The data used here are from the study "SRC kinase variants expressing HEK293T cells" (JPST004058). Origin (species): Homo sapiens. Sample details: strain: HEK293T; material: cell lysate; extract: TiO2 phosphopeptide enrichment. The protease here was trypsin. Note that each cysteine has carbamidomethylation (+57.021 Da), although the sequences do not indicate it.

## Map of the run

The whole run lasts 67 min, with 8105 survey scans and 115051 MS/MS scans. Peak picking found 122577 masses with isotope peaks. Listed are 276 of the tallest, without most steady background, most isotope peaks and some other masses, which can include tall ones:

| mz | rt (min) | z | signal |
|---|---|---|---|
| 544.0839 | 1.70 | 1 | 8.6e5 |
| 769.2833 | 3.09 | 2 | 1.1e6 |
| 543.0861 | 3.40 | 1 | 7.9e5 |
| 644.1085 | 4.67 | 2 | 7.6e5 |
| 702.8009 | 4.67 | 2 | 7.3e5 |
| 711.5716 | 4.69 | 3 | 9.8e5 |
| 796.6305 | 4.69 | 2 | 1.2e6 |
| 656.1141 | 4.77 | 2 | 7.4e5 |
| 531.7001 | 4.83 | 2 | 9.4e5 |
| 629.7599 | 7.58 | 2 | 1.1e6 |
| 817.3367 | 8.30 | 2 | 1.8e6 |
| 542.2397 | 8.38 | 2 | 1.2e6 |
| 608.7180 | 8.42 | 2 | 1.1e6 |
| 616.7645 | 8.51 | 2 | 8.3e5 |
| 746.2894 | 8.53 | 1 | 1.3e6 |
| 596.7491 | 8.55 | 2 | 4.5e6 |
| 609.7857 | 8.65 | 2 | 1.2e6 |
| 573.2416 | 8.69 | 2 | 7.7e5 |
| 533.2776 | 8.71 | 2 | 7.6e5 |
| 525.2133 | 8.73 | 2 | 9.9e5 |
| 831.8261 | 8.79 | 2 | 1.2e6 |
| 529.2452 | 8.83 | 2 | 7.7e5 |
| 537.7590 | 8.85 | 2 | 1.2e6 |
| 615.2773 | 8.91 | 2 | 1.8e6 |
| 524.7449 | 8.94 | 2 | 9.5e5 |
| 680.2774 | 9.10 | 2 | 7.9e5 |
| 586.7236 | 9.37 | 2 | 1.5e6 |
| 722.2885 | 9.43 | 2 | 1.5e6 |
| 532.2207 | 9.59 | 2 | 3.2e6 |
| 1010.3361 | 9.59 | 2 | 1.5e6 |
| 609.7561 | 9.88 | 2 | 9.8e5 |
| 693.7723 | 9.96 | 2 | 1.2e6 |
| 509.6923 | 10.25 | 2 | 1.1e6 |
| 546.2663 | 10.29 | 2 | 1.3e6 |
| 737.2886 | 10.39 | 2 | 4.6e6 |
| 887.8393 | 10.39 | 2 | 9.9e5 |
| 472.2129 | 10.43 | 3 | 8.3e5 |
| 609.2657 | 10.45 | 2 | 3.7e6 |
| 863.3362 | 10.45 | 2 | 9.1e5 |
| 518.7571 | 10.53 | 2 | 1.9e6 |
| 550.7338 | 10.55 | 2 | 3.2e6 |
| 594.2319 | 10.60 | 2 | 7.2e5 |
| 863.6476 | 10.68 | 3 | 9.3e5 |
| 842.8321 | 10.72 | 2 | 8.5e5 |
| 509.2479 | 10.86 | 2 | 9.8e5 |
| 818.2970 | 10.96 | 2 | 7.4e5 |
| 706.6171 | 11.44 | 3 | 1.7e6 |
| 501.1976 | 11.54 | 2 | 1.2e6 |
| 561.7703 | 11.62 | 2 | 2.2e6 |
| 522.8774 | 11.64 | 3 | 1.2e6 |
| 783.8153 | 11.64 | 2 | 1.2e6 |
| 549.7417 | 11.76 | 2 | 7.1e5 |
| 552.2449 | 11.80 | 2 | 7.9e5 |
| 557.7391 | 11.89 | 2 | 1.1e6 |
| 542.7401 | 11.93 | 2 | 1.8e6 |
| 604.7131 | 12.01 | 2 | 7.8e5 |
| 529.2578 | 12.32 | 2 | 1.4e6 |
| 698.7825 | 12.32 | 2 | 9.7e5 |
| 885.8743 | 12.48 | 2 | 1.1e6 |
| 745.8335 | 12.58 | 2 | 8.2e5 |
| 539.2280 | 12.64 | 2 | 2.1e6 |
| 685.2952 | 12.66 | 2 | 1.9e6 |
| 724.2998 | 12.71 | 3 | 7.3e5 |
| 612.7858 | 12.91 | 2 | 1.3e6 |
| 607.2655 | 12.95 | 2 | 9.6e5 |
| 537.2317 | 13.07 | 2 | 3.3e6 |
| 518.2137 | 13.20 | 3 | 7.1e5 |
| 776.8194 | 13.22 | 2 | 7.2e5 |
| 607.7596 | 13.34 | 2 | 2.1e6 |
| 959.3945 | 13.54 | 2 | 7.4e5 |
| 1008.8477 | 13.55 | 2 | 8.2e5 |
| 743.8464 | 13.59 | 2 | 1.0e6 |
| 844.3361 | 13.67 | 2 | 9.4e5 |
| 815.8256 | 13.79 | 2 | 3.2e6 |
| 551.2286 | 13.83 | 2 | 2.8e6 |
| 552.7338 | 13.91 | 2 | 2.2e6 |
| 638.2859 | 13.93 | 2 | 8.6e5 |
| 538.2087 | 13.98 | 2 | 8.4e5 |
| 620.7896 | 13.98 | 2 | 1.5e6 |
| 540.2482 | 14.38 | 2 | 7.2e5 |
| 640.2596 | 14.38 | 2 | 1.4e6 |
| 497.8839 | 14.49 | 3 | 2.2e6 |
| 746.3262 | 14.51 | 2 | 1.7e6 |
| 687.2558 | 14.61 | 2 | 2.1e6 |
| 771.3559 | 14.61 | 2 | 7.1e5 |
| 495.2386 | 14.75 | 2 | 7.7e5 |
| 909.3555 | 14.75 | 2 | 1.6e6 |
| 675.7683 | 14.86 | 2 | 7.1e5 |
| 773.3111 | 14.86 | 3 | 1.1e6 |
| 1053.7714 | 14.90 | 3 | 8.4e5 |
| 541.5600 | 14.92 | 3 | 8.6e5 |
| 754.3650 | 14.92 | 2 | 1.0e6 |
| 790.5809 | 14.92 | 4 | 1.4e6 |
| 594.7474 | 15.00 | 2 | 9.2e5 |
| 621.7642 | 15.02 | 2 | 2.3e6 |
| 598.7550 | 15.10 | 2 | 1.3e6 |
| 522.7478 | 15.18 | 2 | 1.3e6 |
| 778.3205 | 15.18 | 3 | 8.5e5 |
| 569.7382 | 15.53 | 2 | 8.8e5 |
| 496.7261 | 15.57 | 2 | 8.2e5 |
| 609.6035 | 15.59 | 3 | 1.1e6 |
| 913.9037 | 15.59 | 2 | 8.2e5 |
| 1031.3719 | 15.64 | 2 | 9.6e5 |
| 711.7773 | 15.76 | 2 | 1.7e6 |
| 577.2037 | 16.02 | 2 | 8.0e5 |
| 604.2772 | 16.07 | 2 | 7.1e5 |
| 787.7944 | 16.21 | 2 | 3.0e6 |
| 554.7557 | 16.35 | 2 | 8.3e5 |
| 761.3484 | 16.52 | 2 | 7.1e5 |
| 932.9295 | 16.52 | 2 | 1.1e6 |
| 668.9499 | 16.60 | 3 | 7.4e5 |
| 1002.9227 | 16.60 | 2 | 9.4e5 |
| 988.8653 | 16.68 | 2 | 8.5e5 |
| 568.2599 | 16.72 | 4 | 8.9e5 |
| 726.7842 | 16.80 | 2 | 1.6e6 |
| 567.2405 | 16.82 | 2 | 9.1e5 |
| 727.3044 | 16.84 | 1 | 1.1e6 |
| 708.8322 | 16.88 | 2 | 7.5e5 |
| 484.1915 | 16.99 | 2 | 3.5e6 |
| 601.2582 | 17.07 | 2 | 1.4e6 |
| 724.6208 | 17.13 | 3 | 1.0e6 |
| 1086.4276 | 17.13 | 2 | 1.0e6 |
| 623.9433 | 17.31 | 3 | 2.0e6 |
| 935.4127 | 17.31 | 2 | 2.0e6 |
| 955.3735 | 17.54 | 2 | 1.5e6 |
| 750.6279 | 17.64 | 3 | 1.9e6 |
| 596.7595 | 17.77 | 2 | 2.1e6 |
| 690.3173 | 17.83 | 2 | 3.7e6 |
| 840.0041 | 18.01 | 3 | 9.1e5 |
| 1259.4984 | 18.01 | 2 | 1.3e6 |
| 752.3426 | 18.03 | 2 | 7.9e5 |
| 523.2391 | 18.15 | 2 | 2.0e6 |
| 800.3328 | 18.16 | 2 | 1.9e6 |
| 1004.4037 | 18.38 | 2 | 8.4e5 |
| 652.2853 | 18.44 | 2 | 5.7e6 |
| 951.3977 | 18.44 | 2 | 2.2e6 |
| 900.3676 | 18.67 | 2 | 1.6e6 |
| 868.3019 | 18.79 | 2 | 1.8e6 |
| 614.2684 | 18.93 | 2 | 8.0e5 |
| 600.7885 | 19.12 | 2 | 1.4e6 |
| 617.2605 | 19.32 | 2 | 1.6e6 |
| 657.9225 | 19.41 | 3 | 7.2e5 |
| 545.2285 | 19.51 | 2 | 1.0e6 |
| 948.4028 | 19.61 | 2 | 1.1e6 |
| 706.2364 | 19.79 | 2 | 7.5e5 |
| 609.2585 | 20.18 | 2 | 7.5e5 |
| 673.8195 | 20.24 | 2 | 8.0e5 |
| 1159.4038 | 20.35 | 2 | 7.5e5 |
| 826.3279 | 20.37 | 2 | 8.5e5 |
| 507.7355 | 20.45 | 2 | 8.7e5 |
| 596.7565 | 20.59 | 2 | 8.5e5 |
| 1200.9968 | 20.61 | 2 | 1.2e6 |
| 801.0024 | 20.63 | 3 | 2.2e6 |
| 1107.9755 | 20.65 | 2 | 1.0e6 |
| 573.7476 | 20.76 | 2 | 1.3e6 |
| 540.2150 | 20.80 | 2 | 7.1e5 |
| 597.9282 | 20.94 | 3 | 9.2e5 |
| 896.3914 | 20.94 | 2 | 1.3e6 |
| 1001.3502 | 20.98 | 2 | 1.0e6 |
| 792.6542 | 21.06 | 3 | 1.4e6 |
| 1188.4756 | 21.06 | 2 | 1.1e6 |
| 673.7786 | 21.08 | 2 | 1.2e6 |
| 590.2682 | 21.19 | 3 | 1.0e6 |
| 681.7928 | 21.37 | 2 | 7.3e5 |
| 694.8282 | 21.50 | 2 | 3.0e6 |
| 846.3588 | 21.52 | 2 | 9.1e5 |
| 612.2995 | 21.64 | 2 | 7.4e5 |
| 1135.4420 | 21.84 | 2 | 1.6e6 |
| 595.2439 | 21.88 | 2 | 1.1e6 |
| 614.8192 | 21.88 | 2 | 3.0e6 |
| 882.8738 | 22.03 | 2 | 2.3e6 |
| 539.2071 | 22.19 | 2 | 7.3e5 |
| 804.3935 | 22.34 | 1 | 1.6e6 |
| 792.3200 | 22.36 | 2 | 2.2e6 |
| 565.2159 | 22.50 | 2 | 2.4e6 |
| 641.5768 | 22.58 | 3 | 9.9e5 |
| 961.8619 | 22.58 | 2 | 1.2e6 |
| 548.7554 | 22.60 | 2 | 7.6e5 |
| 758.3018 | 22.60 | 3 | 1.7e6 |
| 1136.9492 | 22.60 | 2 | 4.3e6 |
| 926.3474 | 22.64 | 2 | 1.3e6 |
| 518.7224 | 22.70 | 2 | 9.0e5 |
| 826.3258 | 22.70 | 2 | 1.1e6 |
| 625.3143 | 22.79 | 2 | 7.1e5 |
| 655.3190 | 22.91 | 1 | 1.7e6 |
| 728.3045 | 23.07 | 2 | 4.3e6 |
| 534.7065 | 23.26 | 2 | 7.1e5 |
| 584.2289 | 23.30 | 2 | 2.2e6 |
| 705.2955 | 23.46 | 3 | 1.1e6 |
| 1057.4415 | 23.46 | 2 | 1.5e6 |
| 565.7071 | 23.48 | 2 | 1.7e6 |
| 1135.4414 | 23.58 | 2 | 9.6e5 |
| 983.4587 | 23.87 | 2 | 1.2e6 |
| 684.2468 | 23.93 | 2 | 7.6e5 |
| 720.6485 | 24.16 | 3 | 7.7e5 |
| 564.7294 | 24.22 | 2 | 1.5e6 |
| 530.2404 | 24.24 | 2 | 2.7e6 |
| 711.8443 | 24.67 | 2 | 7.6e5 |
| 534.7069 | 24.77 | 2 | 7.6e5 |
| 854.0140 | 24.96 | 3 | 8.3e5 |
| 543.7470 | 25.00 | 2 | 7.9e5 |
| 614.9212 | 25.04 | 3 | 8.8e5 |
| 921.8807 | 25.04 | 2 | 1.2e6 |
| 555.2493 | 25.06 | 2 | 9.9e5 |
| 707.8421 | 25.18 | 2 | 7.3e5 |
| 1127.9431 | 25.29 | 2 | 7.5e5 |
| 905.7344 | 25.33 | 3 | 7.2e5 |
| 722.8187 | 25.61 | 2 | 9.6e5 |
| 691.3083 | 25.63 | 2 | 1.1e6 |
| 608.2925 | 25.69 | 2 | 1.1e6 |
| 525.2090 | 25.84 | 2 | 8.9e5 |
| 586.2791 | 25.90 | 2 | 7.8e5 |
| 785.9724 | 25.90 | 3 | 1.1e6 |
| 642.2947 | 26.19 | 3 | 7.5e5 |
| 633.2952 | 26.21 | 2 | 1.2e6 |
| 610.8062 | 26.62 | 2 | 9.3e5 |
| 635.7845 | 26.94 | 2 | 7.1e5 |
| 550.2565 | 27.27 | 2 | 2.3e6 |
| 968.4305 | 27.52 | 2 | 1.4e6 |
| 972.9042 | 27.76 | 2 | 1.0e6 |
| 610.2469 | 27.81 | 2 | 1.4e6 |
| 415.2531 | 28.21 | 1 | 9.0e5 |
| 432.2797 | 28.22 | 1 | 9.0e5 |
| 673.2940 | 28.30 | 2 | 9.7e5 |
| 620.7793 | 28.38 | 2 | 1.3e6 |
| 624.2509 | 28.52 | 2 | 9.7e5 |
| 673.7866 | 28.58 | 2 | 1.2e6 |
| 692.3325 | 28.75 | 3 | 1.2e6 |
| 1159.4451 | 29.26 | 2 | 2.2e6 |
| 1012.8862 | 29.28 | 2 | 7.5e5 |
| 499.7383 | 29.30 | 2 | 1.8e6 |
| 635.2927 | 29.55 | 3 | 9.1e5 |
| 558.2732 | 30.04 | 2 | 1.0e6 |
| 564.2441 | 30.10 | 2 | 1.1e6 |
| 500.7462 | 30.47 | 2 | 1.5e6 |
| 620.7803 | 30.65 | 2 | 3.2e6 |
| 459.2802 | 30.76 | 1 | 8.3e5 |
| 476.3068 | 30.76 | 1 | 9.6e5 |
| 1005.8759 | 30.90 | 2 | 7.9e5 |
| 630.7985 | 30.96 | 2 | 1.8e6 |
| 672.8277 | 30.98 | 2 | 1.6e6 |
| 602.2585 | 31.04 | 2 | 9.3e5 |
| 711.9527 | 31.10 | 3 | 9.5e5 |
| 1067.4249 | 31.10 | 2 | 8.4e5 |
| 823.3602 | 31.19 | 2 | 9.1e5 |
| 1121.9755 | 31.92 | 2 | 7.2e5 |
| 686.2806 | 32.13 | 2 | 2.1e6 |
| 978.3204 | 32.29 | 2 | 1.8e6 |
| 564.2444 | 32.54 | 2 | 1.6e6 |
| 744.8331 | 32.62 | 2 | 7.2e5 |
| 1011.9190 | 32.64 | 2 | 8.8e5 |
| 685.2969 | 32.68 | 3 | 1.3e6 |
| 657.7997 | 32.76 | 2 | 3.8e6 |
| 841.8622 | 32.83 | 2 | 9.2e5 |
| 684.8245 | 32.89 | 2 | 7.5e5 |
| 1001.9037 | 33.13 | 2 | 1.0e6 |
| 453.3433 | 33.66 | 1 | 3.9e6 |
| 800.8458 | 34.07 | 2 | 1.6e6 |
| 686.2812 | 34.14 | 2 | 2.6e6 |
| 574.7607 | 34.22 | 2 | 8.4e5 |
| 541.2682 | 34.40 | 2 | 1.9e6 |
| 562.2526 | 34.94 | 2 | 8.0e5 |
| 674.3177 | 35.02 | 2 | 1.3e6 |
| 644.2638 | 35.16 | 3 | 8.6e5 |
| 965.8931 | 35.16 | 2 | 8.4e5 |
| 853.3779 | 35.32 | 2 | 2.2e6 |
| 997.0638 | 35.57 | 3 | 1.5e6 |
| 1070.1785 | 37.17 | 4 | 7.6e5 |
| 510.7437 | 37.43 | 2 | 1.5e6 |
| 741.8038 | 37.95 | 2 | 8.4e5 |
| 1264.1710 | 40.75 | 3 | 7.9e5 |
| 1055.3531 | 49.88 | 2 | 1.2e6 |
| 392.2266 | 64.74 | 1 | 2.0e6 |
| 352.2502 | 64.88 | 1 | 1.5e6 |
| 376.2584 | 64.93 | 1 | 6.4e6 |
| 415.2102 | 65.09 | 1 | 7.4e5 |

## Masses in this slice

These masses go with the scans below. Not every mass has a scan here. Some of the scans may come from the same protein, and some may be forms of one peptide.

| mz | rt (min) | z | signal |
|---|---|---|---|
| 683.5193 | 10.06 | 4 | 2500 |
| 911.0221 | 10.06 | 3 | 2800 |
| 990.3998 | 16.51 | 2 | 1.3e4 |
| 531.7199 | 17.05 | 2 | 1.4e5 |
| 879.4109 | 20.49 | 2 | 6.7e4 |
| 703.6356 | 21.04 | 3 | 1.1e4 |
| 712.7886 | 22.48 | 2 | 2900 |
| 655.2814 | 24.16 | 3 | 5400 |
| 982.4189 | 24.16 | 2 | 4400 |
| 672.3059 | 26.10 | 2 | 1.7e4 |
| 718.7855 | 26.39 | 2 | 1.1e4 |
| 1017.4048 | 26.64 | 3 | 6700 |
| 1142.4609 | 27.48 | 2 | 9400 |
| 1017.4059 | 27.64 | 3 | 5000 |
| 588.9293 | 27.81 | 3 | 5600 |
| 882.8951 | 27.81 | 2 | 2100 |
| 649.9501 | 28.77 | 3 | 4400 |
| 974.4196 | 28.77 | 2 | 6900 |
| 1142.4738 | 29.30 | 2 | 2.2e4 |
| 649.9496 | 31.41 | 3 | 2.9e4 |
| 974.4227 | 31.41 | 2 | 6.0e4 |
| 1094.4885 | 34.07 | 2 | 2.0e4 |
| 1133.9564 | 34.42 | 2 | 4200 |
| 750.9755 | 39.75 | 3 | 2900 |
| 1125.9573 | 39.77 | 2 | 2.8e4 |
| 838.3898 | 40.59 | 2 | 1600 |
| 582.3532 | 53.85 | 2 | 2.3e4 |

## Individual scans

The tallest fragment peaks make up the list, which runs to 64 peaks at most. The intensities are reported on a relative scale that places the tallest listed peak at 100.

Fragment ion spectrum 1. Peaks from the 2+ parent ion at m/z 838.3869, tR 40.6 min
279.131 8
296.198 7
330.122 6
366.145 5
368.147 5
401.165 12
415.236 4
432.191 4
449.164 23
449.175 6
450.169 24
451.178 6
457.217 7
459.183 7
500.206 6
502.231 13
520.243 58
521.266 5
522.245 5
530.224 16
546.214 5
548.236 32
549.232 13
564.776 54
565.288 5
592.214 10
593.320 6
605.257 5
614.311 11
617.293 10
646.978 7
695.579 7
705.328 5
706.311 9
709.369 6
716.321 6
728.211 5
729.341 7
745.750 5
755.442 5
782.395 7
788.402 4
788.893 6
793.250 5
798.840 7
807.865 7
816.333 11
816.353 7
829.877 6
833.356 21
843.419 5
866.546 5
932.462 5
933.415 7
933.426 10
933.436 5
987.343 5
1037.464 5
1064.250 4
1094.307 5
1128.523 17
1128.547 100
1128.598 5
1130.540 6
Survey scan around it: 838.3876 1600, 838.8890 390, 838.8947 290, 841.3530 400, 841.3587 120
Fragment annotation: 1128.547 is y9, 520.243 is a5, 564.776 is y9²⁺, 548.236 is b5, 449.164 is b4, 833.356 is y6, 530.224 is b5-H2O, 614.311 is y10²⁺, 816.333 is y6-NH3, 592.214 is y4, 296.198 is int(VPV), 729.341 is y12²⁺, 829.877 is parent-NH3²⁺, 843.419 is b8
Best candidate: AFDDVPVVQIY[Phospho]SSR
Confidence: 75%
Competing matches: AFDDVPVVQIYSS[Phospho]R (10%); AFDDVPVVQIYS[Phospho]SR (5%)
These differ only in where the modification sits.

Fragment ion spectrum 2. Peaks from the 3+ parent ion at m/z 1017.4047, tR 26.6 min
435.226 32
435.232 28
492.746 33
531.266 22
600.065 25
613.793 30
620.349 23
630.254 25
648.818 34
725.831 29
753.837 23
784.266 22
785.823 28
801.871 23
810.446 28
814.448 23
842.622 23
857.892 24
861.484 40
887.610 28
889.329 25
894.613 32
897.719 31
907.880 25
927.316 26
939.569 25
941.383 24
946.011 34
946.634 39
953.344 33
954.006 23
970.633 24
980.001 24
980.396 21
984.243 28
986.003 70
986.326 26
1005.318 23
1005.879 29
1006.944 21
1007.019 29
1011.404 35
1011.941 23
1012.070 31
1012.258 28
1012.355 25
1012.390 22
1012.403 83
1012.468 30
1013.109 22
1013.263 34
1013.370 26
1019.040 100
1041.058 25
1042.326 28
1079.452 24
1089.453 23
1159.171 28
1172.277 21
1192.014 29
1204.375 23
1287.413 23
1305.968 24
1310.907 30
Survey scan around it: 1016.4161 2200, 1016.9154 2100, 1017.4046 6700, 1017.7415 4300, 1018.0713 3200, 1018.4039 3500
Fragment annotation: 1011.404 is parent-H2O³⁺, 492.746 is y9²⁺, 613.793 is y12²⁺, 435.232 is y8²⁺, 907.880 is y17-NH3²⁺, 1079.452 is y19-H2O²⁺, 753.837 is y14²⁺
Best candidate: NDQDTWDY[Phospho]TNPNLS[Phospho]GQGDPGSNPNKR
Confidence: 35%
Competing matches: NDQDT[Phospho]WDYTNPNLS[Phospho]GQGDPGSNPNKR (10%)
These differ only in where the modification sits.

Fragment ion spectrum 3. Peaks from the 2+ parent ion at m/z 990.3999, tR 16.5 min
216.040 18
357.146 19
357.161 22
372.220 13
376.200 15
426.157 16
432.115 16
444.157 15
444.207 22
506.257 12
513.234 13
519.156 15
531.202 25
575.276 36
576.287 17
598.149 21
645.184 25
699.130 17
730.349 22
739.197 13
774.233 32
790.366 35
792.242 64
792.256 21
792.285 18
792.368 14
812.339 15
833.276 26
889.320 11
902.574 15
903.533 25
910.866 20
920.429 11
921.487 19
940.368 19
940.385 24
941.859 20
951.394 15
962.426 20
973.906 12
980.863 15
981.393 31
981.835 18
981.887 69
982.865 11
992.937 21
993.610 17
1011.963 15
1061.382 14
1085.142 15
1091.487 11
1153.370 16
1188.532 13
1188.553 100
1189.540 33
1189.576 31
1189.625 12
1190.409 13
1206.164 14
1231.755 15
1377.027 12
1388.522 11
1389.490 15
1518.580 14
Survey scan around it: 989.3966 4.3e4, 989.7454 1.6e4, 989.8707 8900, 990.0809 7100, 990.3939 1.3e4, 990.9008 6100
Fragment annotation: 1188.553 is y11, 981.887 is parent-NH3²⁺, 792.242 is b7, 575.276 is y5, 790.366 is y7, 774.233 is b7-H2O, 981.393 is parent-H2O²⁺, 531.202 is b6-H2O, 357.146 is b4-H2O, 216.040 is immonium Y(ph), 1061.382 is b10, 1190.409 is b11, 1091.487 is y10
Best candidate: ASSESSY[Phospho]PTAESQAEAER
Confidence: 85%

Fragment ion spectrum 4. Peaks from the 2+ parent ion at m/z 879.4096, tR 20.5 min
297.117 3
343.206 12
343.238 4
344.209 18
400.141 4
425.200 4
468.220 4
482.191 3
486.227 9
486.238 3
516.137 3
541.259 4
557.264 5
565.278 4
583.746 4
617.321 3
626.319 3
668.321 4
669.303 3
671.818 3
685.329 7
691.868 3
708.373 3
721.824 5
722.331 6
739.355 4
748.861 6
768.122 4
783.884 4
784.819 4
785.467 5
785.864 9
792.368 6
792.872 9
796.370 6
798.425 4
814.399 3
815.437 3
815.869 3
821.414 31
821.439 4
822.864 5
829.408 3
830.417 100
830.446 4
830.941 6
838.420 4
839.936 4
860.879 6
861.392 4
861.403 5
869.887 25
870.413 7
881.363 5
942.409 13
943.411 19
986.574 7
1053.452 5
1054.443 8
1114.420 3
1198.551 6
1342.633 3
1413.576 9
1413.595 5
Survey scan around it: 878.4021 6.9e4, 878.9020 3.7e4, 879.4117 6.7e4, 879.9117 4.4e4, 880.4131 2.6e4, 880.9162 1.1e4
Fragment annotation: 830.417 is parent-H3PO4²⁺, 792.872 is y14²⁺ 13C, 870.413 is parent-H2O²⁺, 748.861 is y13²⁺, 792.368 is y14²⁺, 785.467 is y7, 516.137 is b5
Best candidate: SSSSS[Phospho]QESLNRPLSAK
Confidence: 30%
Competing matches: SSSSSQES[Phospho]LNRPLSAK (25%); SSSS[Phospho]SQESLNRPLSAK (20%)
These differ only in where the modification sits.

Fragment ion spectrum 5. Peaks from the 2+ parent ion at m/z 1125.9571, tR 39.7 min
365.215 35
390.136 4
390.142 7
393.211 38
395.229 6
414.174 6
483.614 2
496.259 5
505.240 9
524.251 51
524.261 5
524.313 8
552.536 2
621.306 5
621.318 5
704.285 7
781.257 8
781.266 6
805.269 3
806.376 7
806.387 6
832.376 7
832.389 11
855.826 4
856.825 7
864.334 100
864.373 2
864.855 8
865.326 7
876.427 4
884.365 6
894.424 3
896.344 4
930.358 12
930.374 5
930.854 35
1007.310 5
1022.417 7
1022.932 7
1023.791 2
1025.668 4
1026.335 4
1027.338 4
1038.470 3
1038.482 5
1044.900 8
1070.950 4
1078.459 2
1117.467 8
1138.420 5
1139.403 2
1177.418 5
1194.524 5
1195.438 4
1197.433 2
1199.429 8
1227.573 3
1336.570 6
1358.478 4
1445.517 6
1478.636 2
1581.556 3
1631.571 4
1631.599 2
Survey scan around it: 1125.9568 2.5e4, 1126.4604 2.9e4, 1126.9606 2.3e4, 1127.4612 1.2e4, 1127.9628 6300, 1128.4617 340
Fragment annotation: 864.334 is y15²⁺, 524.251 is b5, 393.211 is b4, 781.257 is y6, 390.142 is y2, 1445.517 is y12, 806.387 is b8, 1138.420 is y9, 1007.310 is y8-H2O, 496.259 is a5, 621.306 is b6, 1177.418 is y10-H2O, 1195.438 is y10, 855.826 is y15-NH3²⁺, 1358.478 is y11, 1038.470 is b10-H2O
Best candidate: [Gln->pyro-Glu]-QPAIMPGQSYGLEDGSCSY[Phospho]K
Confidence: 85%

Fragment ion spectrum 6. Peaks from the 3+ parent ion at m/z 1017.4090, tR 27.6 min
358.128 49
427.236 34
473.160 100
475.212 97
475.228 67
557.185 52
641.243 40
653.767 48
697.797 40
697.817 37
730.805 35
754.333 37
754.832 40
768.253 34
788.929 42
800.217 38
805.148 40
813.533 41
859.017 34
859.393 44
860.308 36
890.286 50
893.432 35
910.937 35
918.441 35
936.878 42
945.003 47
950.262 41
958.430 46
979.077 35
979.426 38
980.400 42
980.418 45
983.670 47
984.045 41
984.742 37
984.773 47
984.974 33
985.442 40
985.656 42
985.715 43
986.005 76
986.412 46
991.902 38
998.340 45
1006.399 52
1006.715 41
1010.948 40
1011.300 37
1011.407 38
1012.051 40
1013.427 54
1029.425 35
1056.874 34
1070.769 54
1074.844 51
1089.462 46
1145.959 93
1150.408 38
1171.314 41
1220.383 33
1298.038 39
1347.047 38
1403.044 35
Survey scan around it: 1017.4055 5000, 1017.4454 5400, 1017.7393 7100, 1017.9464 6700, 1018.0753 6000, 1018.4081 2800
Fragment annotation: 473.160 is b4, 475.212 is y8²⁺, 1145.959 is y20²⁺, 557.185 is b5-NH3, 958.430 is y18-NH3²⁺, 859.393 is y16²⁺, 1298.038 is y23-H3PO4²⁺, 1011.407 is parent-H2O³⁺, 1347.047 is y23²⁺, 984.742 is parent-H3PO4³⁺
Best candidate: NDQDTWDY[Phospho]TNPNLSGQGDPGS[Phospho]NPNKR
Confidence: 45%
Competing matches: NDQDTWDY[Phospho]TNPNLS[Phospho]GQGDPGSNPNKR (10%)
These differ only in where the modification sits.

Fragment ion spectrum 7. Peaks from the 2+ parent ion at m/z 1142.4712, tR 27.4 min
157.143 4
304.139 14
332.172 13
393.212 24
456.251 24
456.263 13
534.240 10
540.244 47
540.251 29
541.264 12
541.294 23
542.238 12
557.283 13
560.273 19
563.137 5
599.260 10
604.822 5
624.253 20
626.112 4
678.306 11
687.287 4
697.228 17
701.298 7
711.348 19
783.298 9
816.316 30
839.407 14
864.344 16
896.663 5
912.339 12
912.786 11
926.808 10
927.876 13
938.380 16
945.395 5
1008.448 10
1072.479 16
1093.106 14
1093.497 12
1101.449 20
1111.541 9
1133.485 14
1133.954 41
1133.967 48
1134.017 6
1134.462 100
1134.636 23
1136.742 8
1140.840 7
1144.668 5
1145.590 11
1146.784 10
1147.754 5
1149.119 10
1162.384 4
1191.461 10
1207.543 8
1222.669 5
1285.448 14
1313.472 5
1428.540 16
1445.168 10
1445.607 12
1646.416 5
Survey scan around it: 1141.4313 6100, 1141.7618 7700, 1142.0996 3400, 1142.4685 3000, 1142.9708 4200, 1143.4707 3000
Compared with scan 5, this peptide measures about 33.03 Da heavier. The peaks in common include scan 5's y15²⁺. Moved by the same mass: scan 5's b5 to 557.283, b8 to 839.407.
Fragment annotation: 1134.462 is parent-NH3²⁺ 13C, 1133.954 is parent-NH3²⁺, 816.316 is y7, 540.251 is b5-NH3, 393.212 is b4-NH3, 711.348 is b7, 864.344 is y15²⁺, 839.407 is b8, 1133.485 is parent-H2O²⁺, 557.283 is b5, 1093.497 is parent-H3PO4²⁺, 701.298 is y6
Best candidate: QPAIM[Oxidation]PGQSY[Phospho]GLEDGSCSYK
Confidence: 50%
Competing matches: QPAIM[Oxidation]PGQS[Phospho]YGLEDGSCSYK (35%)
These differ only in where the modification sits.

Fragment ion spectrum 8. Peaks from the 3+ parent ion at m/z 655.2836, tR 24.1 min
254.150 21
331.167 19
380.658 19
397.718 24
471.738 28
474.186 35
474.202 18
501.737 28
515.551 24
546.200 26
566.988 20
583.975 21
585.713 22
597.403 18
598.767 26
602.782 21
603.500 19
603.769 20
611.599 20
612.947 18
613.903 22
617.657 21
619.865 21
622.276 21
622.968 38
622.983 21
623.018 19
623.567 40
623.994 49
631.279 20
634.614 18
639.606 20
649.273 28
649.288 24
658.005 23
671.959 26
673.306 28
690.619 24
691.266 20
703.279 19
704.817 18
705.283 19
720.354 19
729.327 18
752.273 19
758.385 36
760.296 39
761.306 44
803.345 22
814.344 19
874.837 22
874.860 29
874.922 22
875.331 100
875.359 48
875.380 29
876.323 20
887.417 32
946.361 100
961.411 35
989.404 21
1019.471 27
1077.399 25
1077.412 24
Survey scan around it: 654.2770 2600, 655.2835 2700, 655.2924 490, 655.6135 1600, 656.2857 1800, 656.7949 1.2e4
Fragment annotation: 875.331 is y7, 946.361 is y8, 875.359 is y16²⁺ 13C, 760.296 is y6, 758.385 is b8, 887.417 is b9, 874.860 is y16²⁺, 649.273 is parent-H2O³⁺, 1077.412 is y9, 622.276 is b13-H2O²⁺, 602.782 is b12²⁺, 631.279 is b13²⁺, 703.279 is y5, 380.658 is y6²⁺
Best candidate: SKPGAAM[Oxidation]VEMADGY[Phospho]AVDR
Confidence: 90%

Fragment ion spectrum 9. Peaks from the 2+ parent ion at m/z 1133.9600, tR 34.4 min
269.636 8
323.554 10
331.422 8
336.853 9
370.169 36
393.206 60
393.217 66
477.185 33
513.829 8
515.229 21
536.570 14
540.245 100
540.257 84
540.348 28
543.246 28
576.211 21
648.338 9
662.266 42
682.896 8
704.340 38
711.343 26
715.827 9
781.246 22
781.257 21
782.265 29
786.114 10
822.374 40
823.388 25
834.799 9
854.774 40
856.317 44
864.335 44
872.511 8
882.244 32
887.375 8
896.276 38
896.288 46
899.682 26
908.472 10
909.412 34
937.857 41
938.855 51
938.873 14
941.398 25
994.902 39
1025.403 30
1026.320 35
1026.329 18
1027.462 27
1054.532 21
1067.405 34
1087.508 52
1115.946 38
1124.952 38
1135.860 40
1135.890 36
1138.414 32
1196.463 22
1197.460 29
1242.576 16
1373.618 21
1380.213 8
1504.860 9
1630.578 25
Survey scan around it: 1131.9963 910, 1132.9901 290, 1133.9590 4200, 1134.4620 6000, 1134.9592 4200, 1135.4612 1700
Relative to scan 5, the neutral mass is about 16.01 Da heavier. Shared peaks include scan 5's b4, y6, y9 and y15²⁺. Moved by the same mass: scan 5's b5 to 540.245, b8 to 822.374.
Fragment annotation: 540.245 is b5, 393.217 is b4, 896.288 is y7, 864.335 is y15²⁺, 937.857 is y16²⁺, 822.374 is b8, 1124.952 is parent-H2O²⁺, 370.169 is int(PGQS), 909.412 is b9, 1138.414 is y9, 1630.578 is y14, 781.257 is y6, 1242.576 is b12
Best candidate: [Gln->pyro-Glu]-QPAIM[Oxidation]PGQSYGLEDGSCSY[Phospho]K
Confidence: 90%

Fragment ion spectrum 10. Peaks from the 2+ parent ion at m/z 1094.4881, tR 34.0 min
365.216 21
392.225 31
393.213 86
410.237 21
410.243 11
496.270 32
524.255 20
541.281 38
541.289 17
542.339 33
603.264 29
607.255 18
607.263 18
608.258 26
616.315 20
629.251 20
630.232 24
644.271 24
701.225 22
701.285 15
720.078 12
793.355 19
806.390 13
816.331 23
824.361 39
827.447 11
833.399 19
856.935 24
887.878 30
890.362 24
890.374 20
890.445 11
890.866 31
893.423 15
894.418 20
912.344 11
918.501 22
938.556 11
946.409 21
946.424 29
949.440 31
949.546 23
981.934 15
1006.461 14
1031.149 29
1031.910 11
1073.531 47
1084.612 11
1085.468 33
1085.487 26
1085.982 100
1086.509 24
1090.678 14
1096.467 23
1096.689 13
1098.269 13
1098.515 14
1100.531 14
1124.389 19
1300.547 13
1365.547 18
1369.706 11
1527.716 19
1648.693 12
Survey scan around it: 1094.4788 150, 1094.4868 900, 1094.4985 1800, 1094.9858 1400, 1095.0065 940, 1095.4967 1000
Fragment annotation: 1085.982 is parent-NH3²⁺, 393.213 is b4-NH3, 824.361 is y15²⁺, 541.281 is b5, 392.225 is b4-H2O, 1085.487 is parent-H2O²⁺, 644.271 is y5, 816.331 is y7, 946.409 is y17²⁺, 410.237 is b4, 524.255 is b5-NH3, 1365.547 is y12, 701.285 is y6, 893.423 is b9-NH3, 981.934 is y18²⁺, 806.390 is b8-NH3
Best candidate: QPAIMPGQSYGLEDGSCSYK
Confidence: 90%

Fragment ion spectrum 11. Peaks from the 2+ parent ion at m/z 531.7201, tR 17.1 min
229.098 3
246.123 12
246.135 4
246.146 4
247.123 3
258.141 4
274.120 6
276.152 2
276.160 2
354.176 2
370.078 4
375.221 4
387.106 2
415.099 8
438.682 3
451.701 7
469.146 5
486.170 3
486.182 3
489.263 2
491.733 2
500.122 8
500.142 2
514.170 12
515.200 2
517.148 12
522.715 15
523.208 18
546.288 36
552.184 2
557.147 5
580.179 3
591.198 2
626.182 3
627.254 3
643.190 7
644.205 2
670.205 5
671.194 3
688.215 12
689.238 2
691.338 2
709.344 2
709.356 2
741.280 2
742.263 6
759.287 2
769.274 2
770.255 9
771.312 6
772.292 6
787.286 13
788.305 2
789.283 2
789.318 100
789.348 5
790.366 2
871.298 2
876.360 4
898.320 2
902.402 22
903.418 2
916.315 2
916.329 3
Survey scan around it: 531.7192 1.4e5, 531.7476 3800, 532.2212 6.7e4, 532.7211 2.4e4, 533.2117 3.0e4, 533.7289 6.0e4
Fragment annotation: 789.318 is y6, 546.288 is y5, 902.402 is y7, 523.208 is parent-NH3²⁺, 522.715 is parent-H2O²⁺, 787.286 is b6, 246.123 is a2, 688.215 is b5, 514.170 is int(Y[Phospho]GNV), 517.148 is b3, 770.255 is b6-NH3, 415.099 is int(Y[Phospho]GN), 451.701 is y7²⁺, 771.312 is y6-H2O, 772.292 is y6-NH3, 274.120 is b2, 670.205 is b5-H2O, 375.221 is y3, 258.141 is y2-H2O, 671.194 is b5-NH3, 916.329 is b7, 276.152 is y2, 759.287 is a6, 489.263 is y4, 769.274 is b6-H2O, 898.320 is b7-H2O
Best candidate: CLY[Phospho]GNVEK
Confidence: 99%

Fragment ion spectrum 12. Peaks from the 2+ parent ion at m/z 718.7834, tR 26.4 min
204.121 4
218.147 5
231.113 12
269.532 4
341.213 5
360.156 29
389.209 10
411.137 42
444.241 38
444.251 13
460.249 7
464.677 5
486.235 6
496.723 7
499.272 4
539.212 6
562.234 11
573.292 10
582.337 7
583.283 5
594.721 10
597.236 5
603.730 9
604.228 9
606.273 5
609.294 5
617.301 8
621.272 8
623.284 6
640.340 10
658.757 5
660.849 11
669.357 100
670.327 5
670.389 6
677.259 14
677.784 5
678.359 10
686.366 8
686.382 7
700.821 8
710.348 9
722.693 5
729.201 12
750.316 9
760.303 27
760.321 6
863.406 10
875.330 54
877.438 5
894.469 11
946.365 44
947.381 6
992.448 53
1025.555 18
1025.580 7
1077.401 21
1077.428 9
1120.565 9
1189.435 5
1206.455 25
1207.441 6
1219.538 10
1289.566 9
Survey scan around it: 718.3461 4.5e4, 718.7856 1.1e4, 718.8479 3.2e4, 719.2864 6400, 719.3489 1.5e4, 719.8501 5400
Compared with scan 8, this peptide measures about 527.28 Da lighter. The peaks in common include that scan's y6, y7, y8 and y9. Moved by the same mass: scan 8's b8 to 231.113 (b2 here).
Fragment annotation: 875.330 is y7, 946.365 is y8, 360.156 is b3, 760.303 is y6, 1206.455 is y10, 1077.401 is y9, 677.259 is b6, 231.113 is b2, 562.234 is b5, 594.721 is y10-H2O²⁺, 389.209 is y3, 604.228 is y10²⁺ 13C, 603.730 is y10²⁺, 460.249 is y4, 539.212 is y9²⁺, 1189.435 is y10-NH3, 464.677 is y8-H2O²⁺
Best candidate: MVEMADGY[Phospho]AVDR
Confidence: 99%

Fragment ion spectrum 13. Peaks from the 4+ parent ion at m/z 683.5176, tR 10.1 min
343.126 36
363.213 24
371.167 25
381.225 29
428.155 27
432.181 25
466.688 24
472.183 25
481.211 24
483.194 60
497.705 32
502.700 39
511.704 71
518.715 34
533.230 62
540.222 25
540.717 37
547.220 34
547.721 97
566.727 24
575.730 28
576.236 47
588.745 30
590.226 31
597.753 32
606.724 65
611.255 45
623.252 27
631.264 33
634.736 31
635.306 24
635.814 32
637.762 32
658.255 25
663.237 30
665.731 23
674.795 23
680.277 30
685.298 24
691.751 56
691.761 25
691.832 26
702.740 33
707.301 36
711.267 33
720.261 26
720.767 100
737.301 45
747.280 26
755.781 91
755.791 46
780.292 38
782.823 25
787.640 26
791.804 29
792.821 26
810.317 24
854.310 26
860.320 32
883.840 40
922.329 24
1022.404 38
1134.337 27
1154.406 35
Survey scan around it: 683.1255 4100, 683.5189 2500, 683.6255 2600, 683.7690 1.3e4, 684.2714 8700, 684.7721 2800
Fragment annotation: 755.781 is y15²⁺, 511.704 is b14²⁺, 483.194 is b13²⁺, 691.751 is y13²⁺, 611.255 is b17²⁺, 737.301 is b9, 883.840 is y19²⁺, 502.700 is b14-H2O²⁺, 1022.404 is b14, 1154.406 is y9, 547.220 is b15²⁺, 711.267 is y14-H2O²⁺, 637.762 is b18-H2O²⁺, 634.736 is y11²⁺, 663.237 is y12²⁺, 680.277 is b8, 381.225 is y3, 575.730 is b16²⁺, 623.252 is b7, 720.261 is y14²⁺, 747.280 is y15-NH3²⁺, 854.310 is y6, 566.727 is b16-H2O²⁺, 363.213 is y3-H2O
Best candidate: AGDQHGGGGGGGGGAGAAGGGGGGENY[Phospho]DDPHK
Confidence: 90%

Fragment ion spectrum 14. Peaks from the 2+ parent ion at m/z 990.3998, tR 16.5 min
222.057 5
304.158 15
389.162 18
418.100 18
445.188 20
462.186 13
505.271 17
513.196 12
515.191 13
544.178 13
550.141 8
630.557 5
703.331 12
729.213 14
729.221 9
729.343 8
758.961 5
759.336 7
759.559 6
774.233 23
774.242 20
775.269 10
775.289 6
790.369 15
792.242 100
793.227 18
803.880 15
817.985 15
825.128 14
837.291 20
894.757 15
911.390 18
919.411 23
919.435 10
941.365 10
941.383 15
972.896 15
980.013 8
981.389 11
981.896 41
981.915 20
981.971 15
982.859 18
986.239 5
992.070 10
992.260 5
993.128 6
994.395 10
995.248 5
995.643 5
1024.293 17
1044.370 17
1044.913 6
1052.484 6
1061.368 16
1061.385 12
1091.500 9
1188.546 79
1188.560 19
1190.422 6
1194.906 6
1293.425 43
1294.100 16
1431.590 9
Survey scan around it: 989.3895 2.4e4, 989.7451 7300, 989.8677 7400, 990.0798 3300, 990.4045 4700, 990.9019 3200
Same precursor as scan 3 and at about the same time. Shared peaks include that scan's b7, b10, b11, y7, y10 and y11.
Fragment annotation: 792.242 is b7, 1188.546 is y11, 981.896 is parent-NH3²⁺, 774.233 is b7-H2O, 919.411 is y8, 418.100 is int(SSY[Phospho]), 304.158 is y2, 790.369 is y7, 462.186 is b5, 1061.385 is b10, 703.331 is y6, 981.389 is parent-H2O²⁺, 1431.590 is y12, 1091.500 is y10, 1190.422 is b11
Best candidate: ASSESSY[Phospho]PTAESQAEAER
Confidence: 90%

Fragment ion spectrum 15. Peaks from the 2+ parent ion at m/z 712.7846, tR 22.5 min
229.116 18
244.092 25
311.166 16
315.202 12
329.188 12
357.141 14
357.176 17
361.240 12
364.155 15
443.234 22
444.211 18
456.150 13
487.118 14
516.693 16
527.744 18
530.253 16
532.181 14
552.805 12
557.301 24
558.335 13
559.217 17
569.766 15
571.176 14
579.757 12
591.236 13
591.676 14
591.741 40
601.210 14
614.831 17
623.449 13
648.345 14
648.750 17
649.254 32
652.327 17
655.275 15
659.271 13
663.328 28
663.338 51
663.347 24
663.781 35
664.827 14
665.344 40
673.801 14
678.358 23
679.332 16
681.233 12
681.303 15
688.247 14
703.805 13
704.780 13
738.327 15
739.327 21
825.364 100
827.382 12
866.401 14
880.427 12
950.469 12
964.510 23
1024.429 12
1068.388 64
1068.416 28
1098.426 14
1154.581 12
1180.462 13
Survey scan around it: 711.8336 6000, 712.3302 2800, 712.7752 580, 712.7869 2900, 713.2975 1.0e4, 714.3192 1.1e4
Fragment annotation: 825.364 is y7, 1068.388 is y8, 663.781 is parent-H3PO4²⁺, 244.092 is b3, 357.176 is b4, 648.750 is y10²⁺, 681.303 is y5, 738.327 is y6, 591.236 is y9²⁺, 361.240 is y3
Best candidate: GADIY[Phospho]SGCCTLK
Confidence: 99%

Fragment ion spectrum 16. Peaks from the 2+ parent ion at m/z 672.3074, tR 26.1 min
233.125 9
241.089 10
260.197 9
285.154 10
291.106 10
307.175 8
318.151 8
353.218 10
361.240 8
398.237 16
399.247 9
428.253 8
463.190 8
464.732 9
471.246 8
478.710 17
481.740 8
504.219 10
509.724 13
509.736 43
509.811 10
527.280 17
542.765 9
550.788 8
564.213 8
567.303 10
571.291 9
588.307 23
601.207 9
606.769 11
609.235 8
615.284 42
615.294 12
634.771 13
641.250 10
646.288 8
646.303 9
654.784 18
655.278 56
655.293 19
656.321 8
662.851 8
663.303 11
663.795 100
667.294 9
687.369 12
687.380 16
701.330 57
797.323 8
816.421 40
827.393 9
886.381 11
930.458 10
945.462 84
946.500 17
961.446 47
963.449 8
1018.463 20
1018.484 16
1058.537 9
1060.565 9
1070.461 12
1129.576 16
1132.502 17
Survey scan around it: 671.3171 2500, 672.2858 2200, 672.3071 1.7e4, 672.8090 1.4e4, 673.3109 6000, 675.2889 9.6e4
Fragment annotation: 663.795 is parent-NH3²⁺, 701.330 is y5, 961.446 is y7, 509.736 is y8²⁺, 615.284 is y10²⁺, 1018.463 is y8, 1132.502 is y9, 606.769 is y10-NH3²⁺, 663.303 is parent-H2O²⁺, 260.197 is y2, 601.207 is int(PYPY[Phospho]), 361.240 is y3, 463.190 is b5-NH3
Best candidate: NPNGPYPY[Phospho]TLK
Confidence: 98%

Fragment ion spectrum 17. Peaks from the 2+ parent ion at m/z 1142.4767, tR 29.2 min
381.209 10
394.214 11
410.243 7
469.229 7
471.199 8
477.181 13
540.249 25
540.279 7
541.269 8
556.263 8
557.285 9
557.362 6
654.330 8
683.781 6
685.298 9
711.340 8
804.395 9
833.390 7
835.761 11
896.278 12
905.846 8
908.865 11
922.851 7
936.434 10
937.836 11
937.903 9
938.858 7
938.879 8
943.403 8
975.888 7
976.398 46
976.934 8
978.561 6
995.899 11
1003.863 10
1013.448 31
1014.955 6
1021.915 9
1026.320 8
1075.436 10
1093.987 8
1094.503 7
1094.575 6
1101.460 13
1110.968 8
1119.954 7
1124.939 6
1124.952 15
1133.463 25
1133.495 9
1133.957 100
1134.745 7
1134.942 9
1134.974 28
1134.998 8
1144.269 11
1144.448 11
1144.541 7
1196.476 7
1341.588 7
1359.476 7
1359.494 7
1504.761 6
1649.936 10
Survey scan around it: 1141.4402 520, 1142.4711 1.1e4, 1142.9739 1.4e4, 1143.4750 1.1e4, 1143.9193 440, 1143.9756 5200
Against scan 9, this peptide measures about 17.03 Da heavier. Recurring here: that scan's y7 and y16²⁺. Moved by the same mass: scan 9's b4 to 410.243, b5 to 557.285.
Fragment annotation: 1133.957 is parent-NH3²⁺, 1133.463 is parent-H2O²⁺, 540.249 is b5-NH3, 477.181 is y3, 896.278 is y7, 937.836 is y16²⁺, 557.285 is b5, 711.340 is b7, 654.330 is b6, 410.243 is b4
Best candidate: QPAIM[Oxidation]PGQSYGLEDGSCSY[Phospho]K
Confidence: 55%
Competing matches: QPAIM[Oxidation]PGQSYGLEDGSCS[Phospho]YK (25%); QPAIM[Oxidation]PGQSYGLEDGS[Phospho]CSYK (10%)
These differ only in where the modification sits.

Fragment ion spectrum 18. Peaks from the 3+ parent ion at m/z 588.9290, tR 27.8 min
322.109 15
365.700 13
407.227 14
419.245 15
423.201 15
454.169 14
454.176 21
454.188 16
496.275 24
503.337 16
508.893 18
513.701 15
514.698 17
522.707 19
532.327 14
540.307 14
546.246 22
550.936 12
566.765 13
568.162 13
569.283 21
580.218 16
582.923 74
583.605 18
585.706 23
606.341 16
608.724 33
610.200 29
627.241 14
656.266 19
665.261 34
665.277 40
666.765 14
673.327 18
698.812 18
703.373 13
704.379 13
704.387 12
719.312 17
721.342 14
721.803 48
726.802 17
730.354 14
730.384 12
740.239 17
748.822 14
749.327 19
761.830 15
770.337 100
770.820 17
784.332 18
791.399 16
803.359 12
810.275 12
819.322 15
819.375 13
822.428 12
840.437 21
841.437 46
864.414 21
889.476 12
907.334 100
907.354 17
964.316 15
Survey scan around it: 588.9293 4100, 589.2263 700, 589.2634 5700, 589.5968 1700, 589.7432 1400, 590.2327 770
Fragment annotation: 770.337 is y14²⁺, 907.334 is y8, 582.923 is parent-H2O³⁺, 721.803 is y13²⁺, 665.261 is y12²⁺, 608.724 is y11²⁺, 610.200 is y5, 496.275 is int(PLLGD), 546.246 is y15³⁺, 569.283 is b11-H2O²⁺, 840.437 is b8-H2O, 656.266 is y12-H2O²⁺, 522.707 is y9²⁺, 719.312 is b13-H2O²⁺, 580.218 is y10²⁺, 423.201 is int(LGDH), 513.701 is y9-H2O²⁺, 454.169 is y8²⁺, 703.373 is b7-H2O, 810.275 is y7
Best candidate: QPPLLGDHPAEY[Phospho]GGPH
Confidence: 99%

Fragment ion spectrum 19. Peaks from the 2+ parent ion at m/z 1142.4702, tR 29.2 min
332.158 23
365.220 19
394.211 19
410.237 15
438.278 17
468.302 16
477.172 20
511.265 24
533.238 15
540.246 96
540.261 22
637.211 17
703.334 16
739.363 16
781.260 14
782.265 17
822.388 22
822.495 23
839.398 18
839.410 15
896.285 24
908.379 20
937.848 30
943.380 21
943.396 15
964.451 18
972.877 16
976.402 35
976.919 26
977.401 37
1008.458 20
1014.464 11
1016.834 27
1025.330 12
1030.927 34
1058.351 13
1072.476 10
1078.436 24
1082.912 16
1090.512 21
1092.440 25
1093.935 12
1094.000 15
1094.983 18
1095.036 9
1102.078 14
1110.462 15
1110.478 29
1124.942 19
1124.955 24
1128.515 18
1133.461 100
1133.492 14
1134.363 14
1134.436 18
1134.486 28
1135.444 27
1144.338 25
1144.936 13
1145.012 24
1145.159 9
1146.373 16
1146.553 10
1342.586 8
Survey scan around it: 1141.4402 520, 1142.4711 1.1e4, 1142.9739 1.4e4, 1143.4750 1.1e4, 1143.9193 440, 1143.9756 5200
Compared with scan 9, this peptide measures about 17.02 Da heavier. Shared peaks include that scan's y6, y7 and y16²⁺. Shifted by that mass: that scan's b4 to 410.237, b8 to 839.410.
Fragment annotation: 1133.461 is parent-H2O²⁺, 540.246 is b5-NH3, 937.848 is y16²⁺, 1078.436 is y19²⁺, 896.285 is y7, 822.388 is b8-NH3, 477.172 is y3, 1128.515 is b11-H2O, 637.211 is y4, 533.238 is int(PGQSY), 839.410 is b8, 410.237 is b4, 1110.462 is parent-CH4SO²⁺, 781.260 is y6, 1025.330 is y8, 1072.476 is b10-NH3
Best candidate: QPAIM[Oxidation]PGQSYGLEDGSCSY[Phospho]K
Confidence: 85%

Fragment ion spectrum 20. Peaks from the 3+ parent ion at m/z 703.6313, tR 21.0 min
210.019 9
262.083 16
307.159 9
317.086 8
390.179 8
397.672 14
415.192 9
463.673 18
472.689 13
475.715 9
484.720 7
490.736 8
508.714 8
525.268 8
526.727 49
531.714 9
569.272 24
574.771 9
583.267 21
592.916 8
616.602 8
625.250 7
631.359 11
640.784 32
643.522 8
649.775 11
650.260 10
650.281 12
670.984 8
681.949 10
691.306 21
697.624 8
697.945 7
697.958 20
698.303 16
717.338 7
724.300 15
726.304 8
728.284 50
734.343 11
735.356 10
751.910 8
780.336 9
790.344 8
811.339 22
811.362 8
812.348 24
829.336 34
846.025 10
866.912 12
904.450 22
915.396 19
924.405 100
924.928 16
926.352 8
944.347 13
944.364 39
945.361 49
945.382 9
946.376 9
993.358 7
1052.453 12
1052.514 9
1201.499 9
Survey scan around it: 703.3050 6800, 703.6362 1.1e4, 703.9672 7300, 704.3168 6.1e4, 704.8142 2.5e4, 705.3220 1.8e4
Fragment annotation: 924.405 is y17²⁺, 728.284 is y6, 526.727 is b10²⁺, 944.364 is y8, 829.336 is y7, 640.784 is b12²⁺, 811.339 is b7, 583.267 is b11²⁺, 691.306 is b13²⁺, 697.958 is parent-NH3³⁺, 915.396 is y17-H2O²⁺, 463.673 is y8-H2O²⁺, 262.083 is b2, 724.300 is b6, 472.689 is y8²⁺, 1052.453 is b10, 650.281 is y12²⁺ 13C, 649.775 is y12²⁺, 1201.499 is y11, 670.984 is parent-H3PO4³⁺, 790.344 is b15-H2O²⁺, 926.352 is y8-H2O, 697.624 is parent-H2O³⁺, 616.602 is y17³⁺
Best candidate: TCPVHESPSGIDTSETS[Phospho]PK
Confidence: 70%
Competing matches: TCPVHESPSGIDTSET[Phospho]SPK (10%); TCPVHESPSGIDTS[Phospho]ETSPK (5%)
These differ only in where the modification sits.

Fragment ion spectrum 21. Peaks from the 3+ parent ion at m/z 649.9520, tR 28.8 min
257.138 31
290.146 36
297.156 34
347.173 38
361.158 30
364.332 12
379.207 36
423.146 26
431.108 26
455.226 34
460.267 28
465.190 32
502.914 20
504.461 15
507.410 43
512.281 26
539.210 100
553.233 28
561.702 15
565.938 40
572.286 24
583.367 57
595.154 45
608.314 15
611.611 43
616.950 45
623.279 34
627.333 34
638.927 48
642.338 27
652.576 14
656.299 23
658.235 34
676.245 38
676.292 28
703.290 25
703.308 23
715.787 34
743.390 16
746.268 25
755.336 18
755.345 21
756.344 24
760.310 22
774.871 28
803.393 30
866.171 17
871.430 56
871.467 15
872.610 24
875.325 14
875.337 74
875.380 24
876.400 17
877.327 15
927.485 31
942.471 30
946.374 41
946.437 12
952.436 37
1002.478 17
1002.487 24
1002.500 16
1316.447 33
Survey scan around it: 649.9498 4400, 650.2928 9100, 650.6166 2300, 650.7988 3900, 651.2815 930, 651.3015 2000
Relative to scan 8, the neutral mass is about 15.99 Da lighter. Shared peaks include scan 8's y5, y6, y7 and y8. Moved by the same mass, divided by the ion's charge: that scan's b9 to 871.430, b13²⁺ to 623.279.
Fragment annotation: 539.210 is y9²⁺, 871.430 is b9, 946.374 is y8, 290.146 is y2, 623.279 is b13²⁺, 512.281 is b6, 703.290 is y5, 760.310 is y6, 1002.478 is b10, 875.325 is y7
Best candidate: SKPGAAMVEMADGY[Phospho]AVDR
Confidence: 90%

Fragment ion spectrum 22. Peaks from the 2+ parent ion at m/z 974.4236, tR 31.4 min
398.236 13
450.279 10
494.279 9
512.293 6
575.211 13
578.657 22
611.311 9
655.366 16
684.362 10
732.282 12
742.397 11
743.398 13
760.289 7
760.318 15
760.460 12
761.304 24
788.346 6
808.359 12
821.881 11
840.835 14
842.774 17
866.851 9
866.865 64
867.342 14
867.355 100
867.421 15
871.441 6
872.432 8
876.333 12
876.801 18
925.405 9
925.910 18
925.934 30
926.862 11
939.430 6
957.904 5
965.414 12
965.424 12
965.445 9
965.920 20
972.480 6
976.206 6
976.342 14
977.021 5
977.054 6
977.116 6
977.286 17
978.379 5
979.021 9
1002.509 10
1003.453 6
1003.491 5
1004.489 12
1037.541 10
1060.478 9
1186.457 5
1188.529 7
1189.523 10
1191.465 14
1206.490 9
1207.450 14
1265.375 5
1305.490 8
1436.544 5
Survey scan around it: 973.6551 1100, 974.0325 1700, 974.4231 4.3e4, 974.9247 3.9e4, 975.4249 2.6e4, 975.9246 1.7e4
Relative to scan 8, this peptide measures about 16.00 Da lighter. Recurring here: scan 8's y6. Moved by the same mass, divided by the ion's charge: that scan's b8 to 742.397, y16²⁺ to 866.851.
Fragment annotation: 965.920 is parent-NH3²⁺, 965.414 is parent-H2O²⁺, 742.397 is b8, 494.279 is b6-H2O, 866.851 is y16²⁺, 1305.490 is y11, 760.289 is y6, 1188.529 is b12, 871.441 is b9, 512.293 is b6, 1436.544 is y12
Best candidate: SKPGAAMVEMADGY[Phospho]AVDR
Confidence: 90%

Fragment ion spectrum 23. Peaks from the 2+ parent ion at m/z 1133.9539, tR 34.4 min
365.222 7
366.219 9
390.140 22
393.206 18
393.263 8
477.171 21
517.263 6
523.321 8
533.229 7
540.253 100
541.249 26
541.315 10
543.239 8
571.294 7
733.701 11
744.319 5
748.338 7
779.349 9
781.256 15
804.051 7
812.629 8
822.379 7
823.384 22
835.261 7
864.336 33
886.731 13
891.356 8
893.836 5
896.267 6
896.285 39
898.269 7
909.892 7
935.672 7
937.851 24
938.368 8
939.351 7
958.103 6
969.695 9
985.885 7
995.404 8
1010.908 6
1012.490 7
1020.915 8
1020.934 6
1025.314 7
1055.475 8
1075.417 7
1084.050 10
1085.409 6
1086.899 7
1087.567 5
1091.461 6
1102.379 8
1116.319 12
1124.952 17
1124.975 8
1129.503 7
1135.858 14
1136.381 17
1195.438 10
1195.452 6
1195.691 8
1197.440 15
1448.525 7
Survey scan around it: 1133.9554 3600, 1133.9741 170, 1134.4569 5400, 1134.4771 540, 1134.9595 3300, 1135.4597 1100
The same precursor as scan 9 and at about the same time. Recurring here: scan 9's b5, b8, y6, y7, y15²⁺ and y16²⁺.
Fragment annotation: 540.253 is b5, 896.285 is y7, 864.336 is y15²⁺, 937.851 is y16²⁺, 390.140 is y2, 477.171 is y3, 393.206 is b4, 1124.952 is parent-H2O²⁺, 781.256 is y6, 1195.438 is y10, 1020.915 is y18-H2O²⁺, 822.379 is b8, 1025.314 is y8, 1129.503 is b11, 985.885 is y17-NH3²⁺
Best candidate: [Gln->pyro-Glu]-QPAIM[Oxidation]PGQSYGLEDGSCSY[Phospho]K
Confidence: 98%

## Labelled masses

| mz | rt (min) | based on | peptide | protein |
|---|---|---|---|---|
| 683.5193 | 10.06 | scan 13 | AGDQHGGGGGGGGGAGAAGGGGGGENY[Phospho]DDPHK | HNRNPL |
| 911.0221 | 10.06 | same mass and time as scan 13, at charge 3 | AGDQHGGGGGGGGGAGAAGGGGGGENY[Phospho]DDPHK | HNRNPL |
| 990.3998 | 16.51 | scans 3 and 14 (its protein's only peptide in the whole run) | ASSESSY[Phospho]PTAESQAEAER | GLE1 (rests on one peptide) |
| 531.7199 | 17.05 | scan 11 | CLY[Phospho]GNVEK | HNRNPL |
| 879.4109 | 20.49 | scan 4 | SSSSS[Phospho]QESLNRPLSAK (only a guess) | CLASP1, if the peptide is right |
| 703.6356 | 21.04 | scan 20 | TCPVHESPSGIDTSETS[Phospho]PK (site uncertain) | GON4L |
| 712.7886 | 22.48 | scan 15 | GADIY[Phospho]SGCCTLK | HNRNPL |
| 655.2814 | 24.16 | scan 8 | SKPGAAM[Oxidation]VEMADGY[Phospho]AVDR | HNRNPL |
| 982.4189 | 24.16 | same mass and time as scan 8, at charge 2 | SKPGAAM[Oxidation]VEMADGY[Phospho]AVDR | HNRNPL |
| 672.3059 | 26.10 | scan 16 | NPNGPYPY[Phospho]TLK | HNRNPL |
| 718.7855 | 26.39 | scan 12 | MVEMADGY[Phospho]AVDR | HNRNPL |
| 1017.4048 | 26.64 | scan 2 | NDQDTWDY[Phospho]TNPNLS[Phospho]GQGDPGSNPNKR (only a guess) | HNRNPL, if the peptide is right |
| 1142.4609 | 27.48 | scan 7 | QPAIM[Oxidation]PGQSY[Phospho]GLEDGSCSYK (site uncertain) | HNRNPL |
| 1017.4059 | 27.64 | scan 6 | NDQDTWDY[Phospho]TNPNLSGQGDPGS[Phospho]NPNKR (only a guess) | HNRNPL, if the peptide is right |
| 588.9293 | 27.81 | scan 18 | QPPLLGDHPAEY[Phospho]GGPH | HNRNPL |
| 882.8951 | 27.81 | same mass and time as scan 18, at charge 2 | QPPLLGDHPAEY[Phospho]GGPH | HNRNPL |
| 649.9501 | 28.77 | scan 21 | SKPGAAMVEMADGY[Phospho]AVDR | HNRNPL |
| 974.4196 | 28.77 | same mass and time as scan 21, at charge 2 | SKPGAAMVEMADGY[Phospho]AVDR | HNRNPL |
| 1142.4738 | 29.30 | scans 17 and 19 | QPAIM[Oxidation]PGQSYGLEDGSCSY[Phospho]K | HNRNPL |
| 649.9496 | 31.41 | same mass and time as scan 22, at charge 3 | SKPGAAMVEMADGY[Phospho]AVDR | HNRNPL |
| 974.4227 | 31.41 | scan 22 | SKPGAAMVEMADGY[Phospho]AVDR | HNRNPL |
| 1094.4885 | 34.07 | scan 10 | QPAIMPGQSYGLEDGSCSYK | HNRNPL |
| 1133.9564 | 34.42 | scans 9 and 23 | [Gln->pyro-Glu]-QPAIM[Oxidation]PGQSYGLEDGSCSY[Phospho]K | HNRNPL |
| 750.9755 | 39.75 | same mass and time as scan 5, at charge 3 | [Gln->pyro-Glu]-QPAIMPGQSYGLEDGSCSY[Phospho]K | HNRNPL |
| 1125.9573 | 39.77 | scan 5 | [Gln->pyro-Glu]-QPAIMPGQSYGLEDGSCSY[Phospho]K | HNRNPL |
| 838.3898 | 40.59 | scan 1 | AFDDVPVVQIY[Phospho]SSR (site uncertain) | CLASP1 |
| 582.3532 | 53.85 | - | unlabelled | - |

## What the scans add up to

- Scans 5, 7, 8, 9, 10, 11, 12, 13, 15, 16, 17, 18, 19, 21, 22 and 23: 8 peptides of Heterogeneous nuclear ribonucleoprotein L (HNRNPL, P14866). These scans cover residues 66-97, 253-264, 306-321, 404-411, 417-434, 456-475 and 569-579 of its 589 residues. Scans 2 and 6 may belong here too.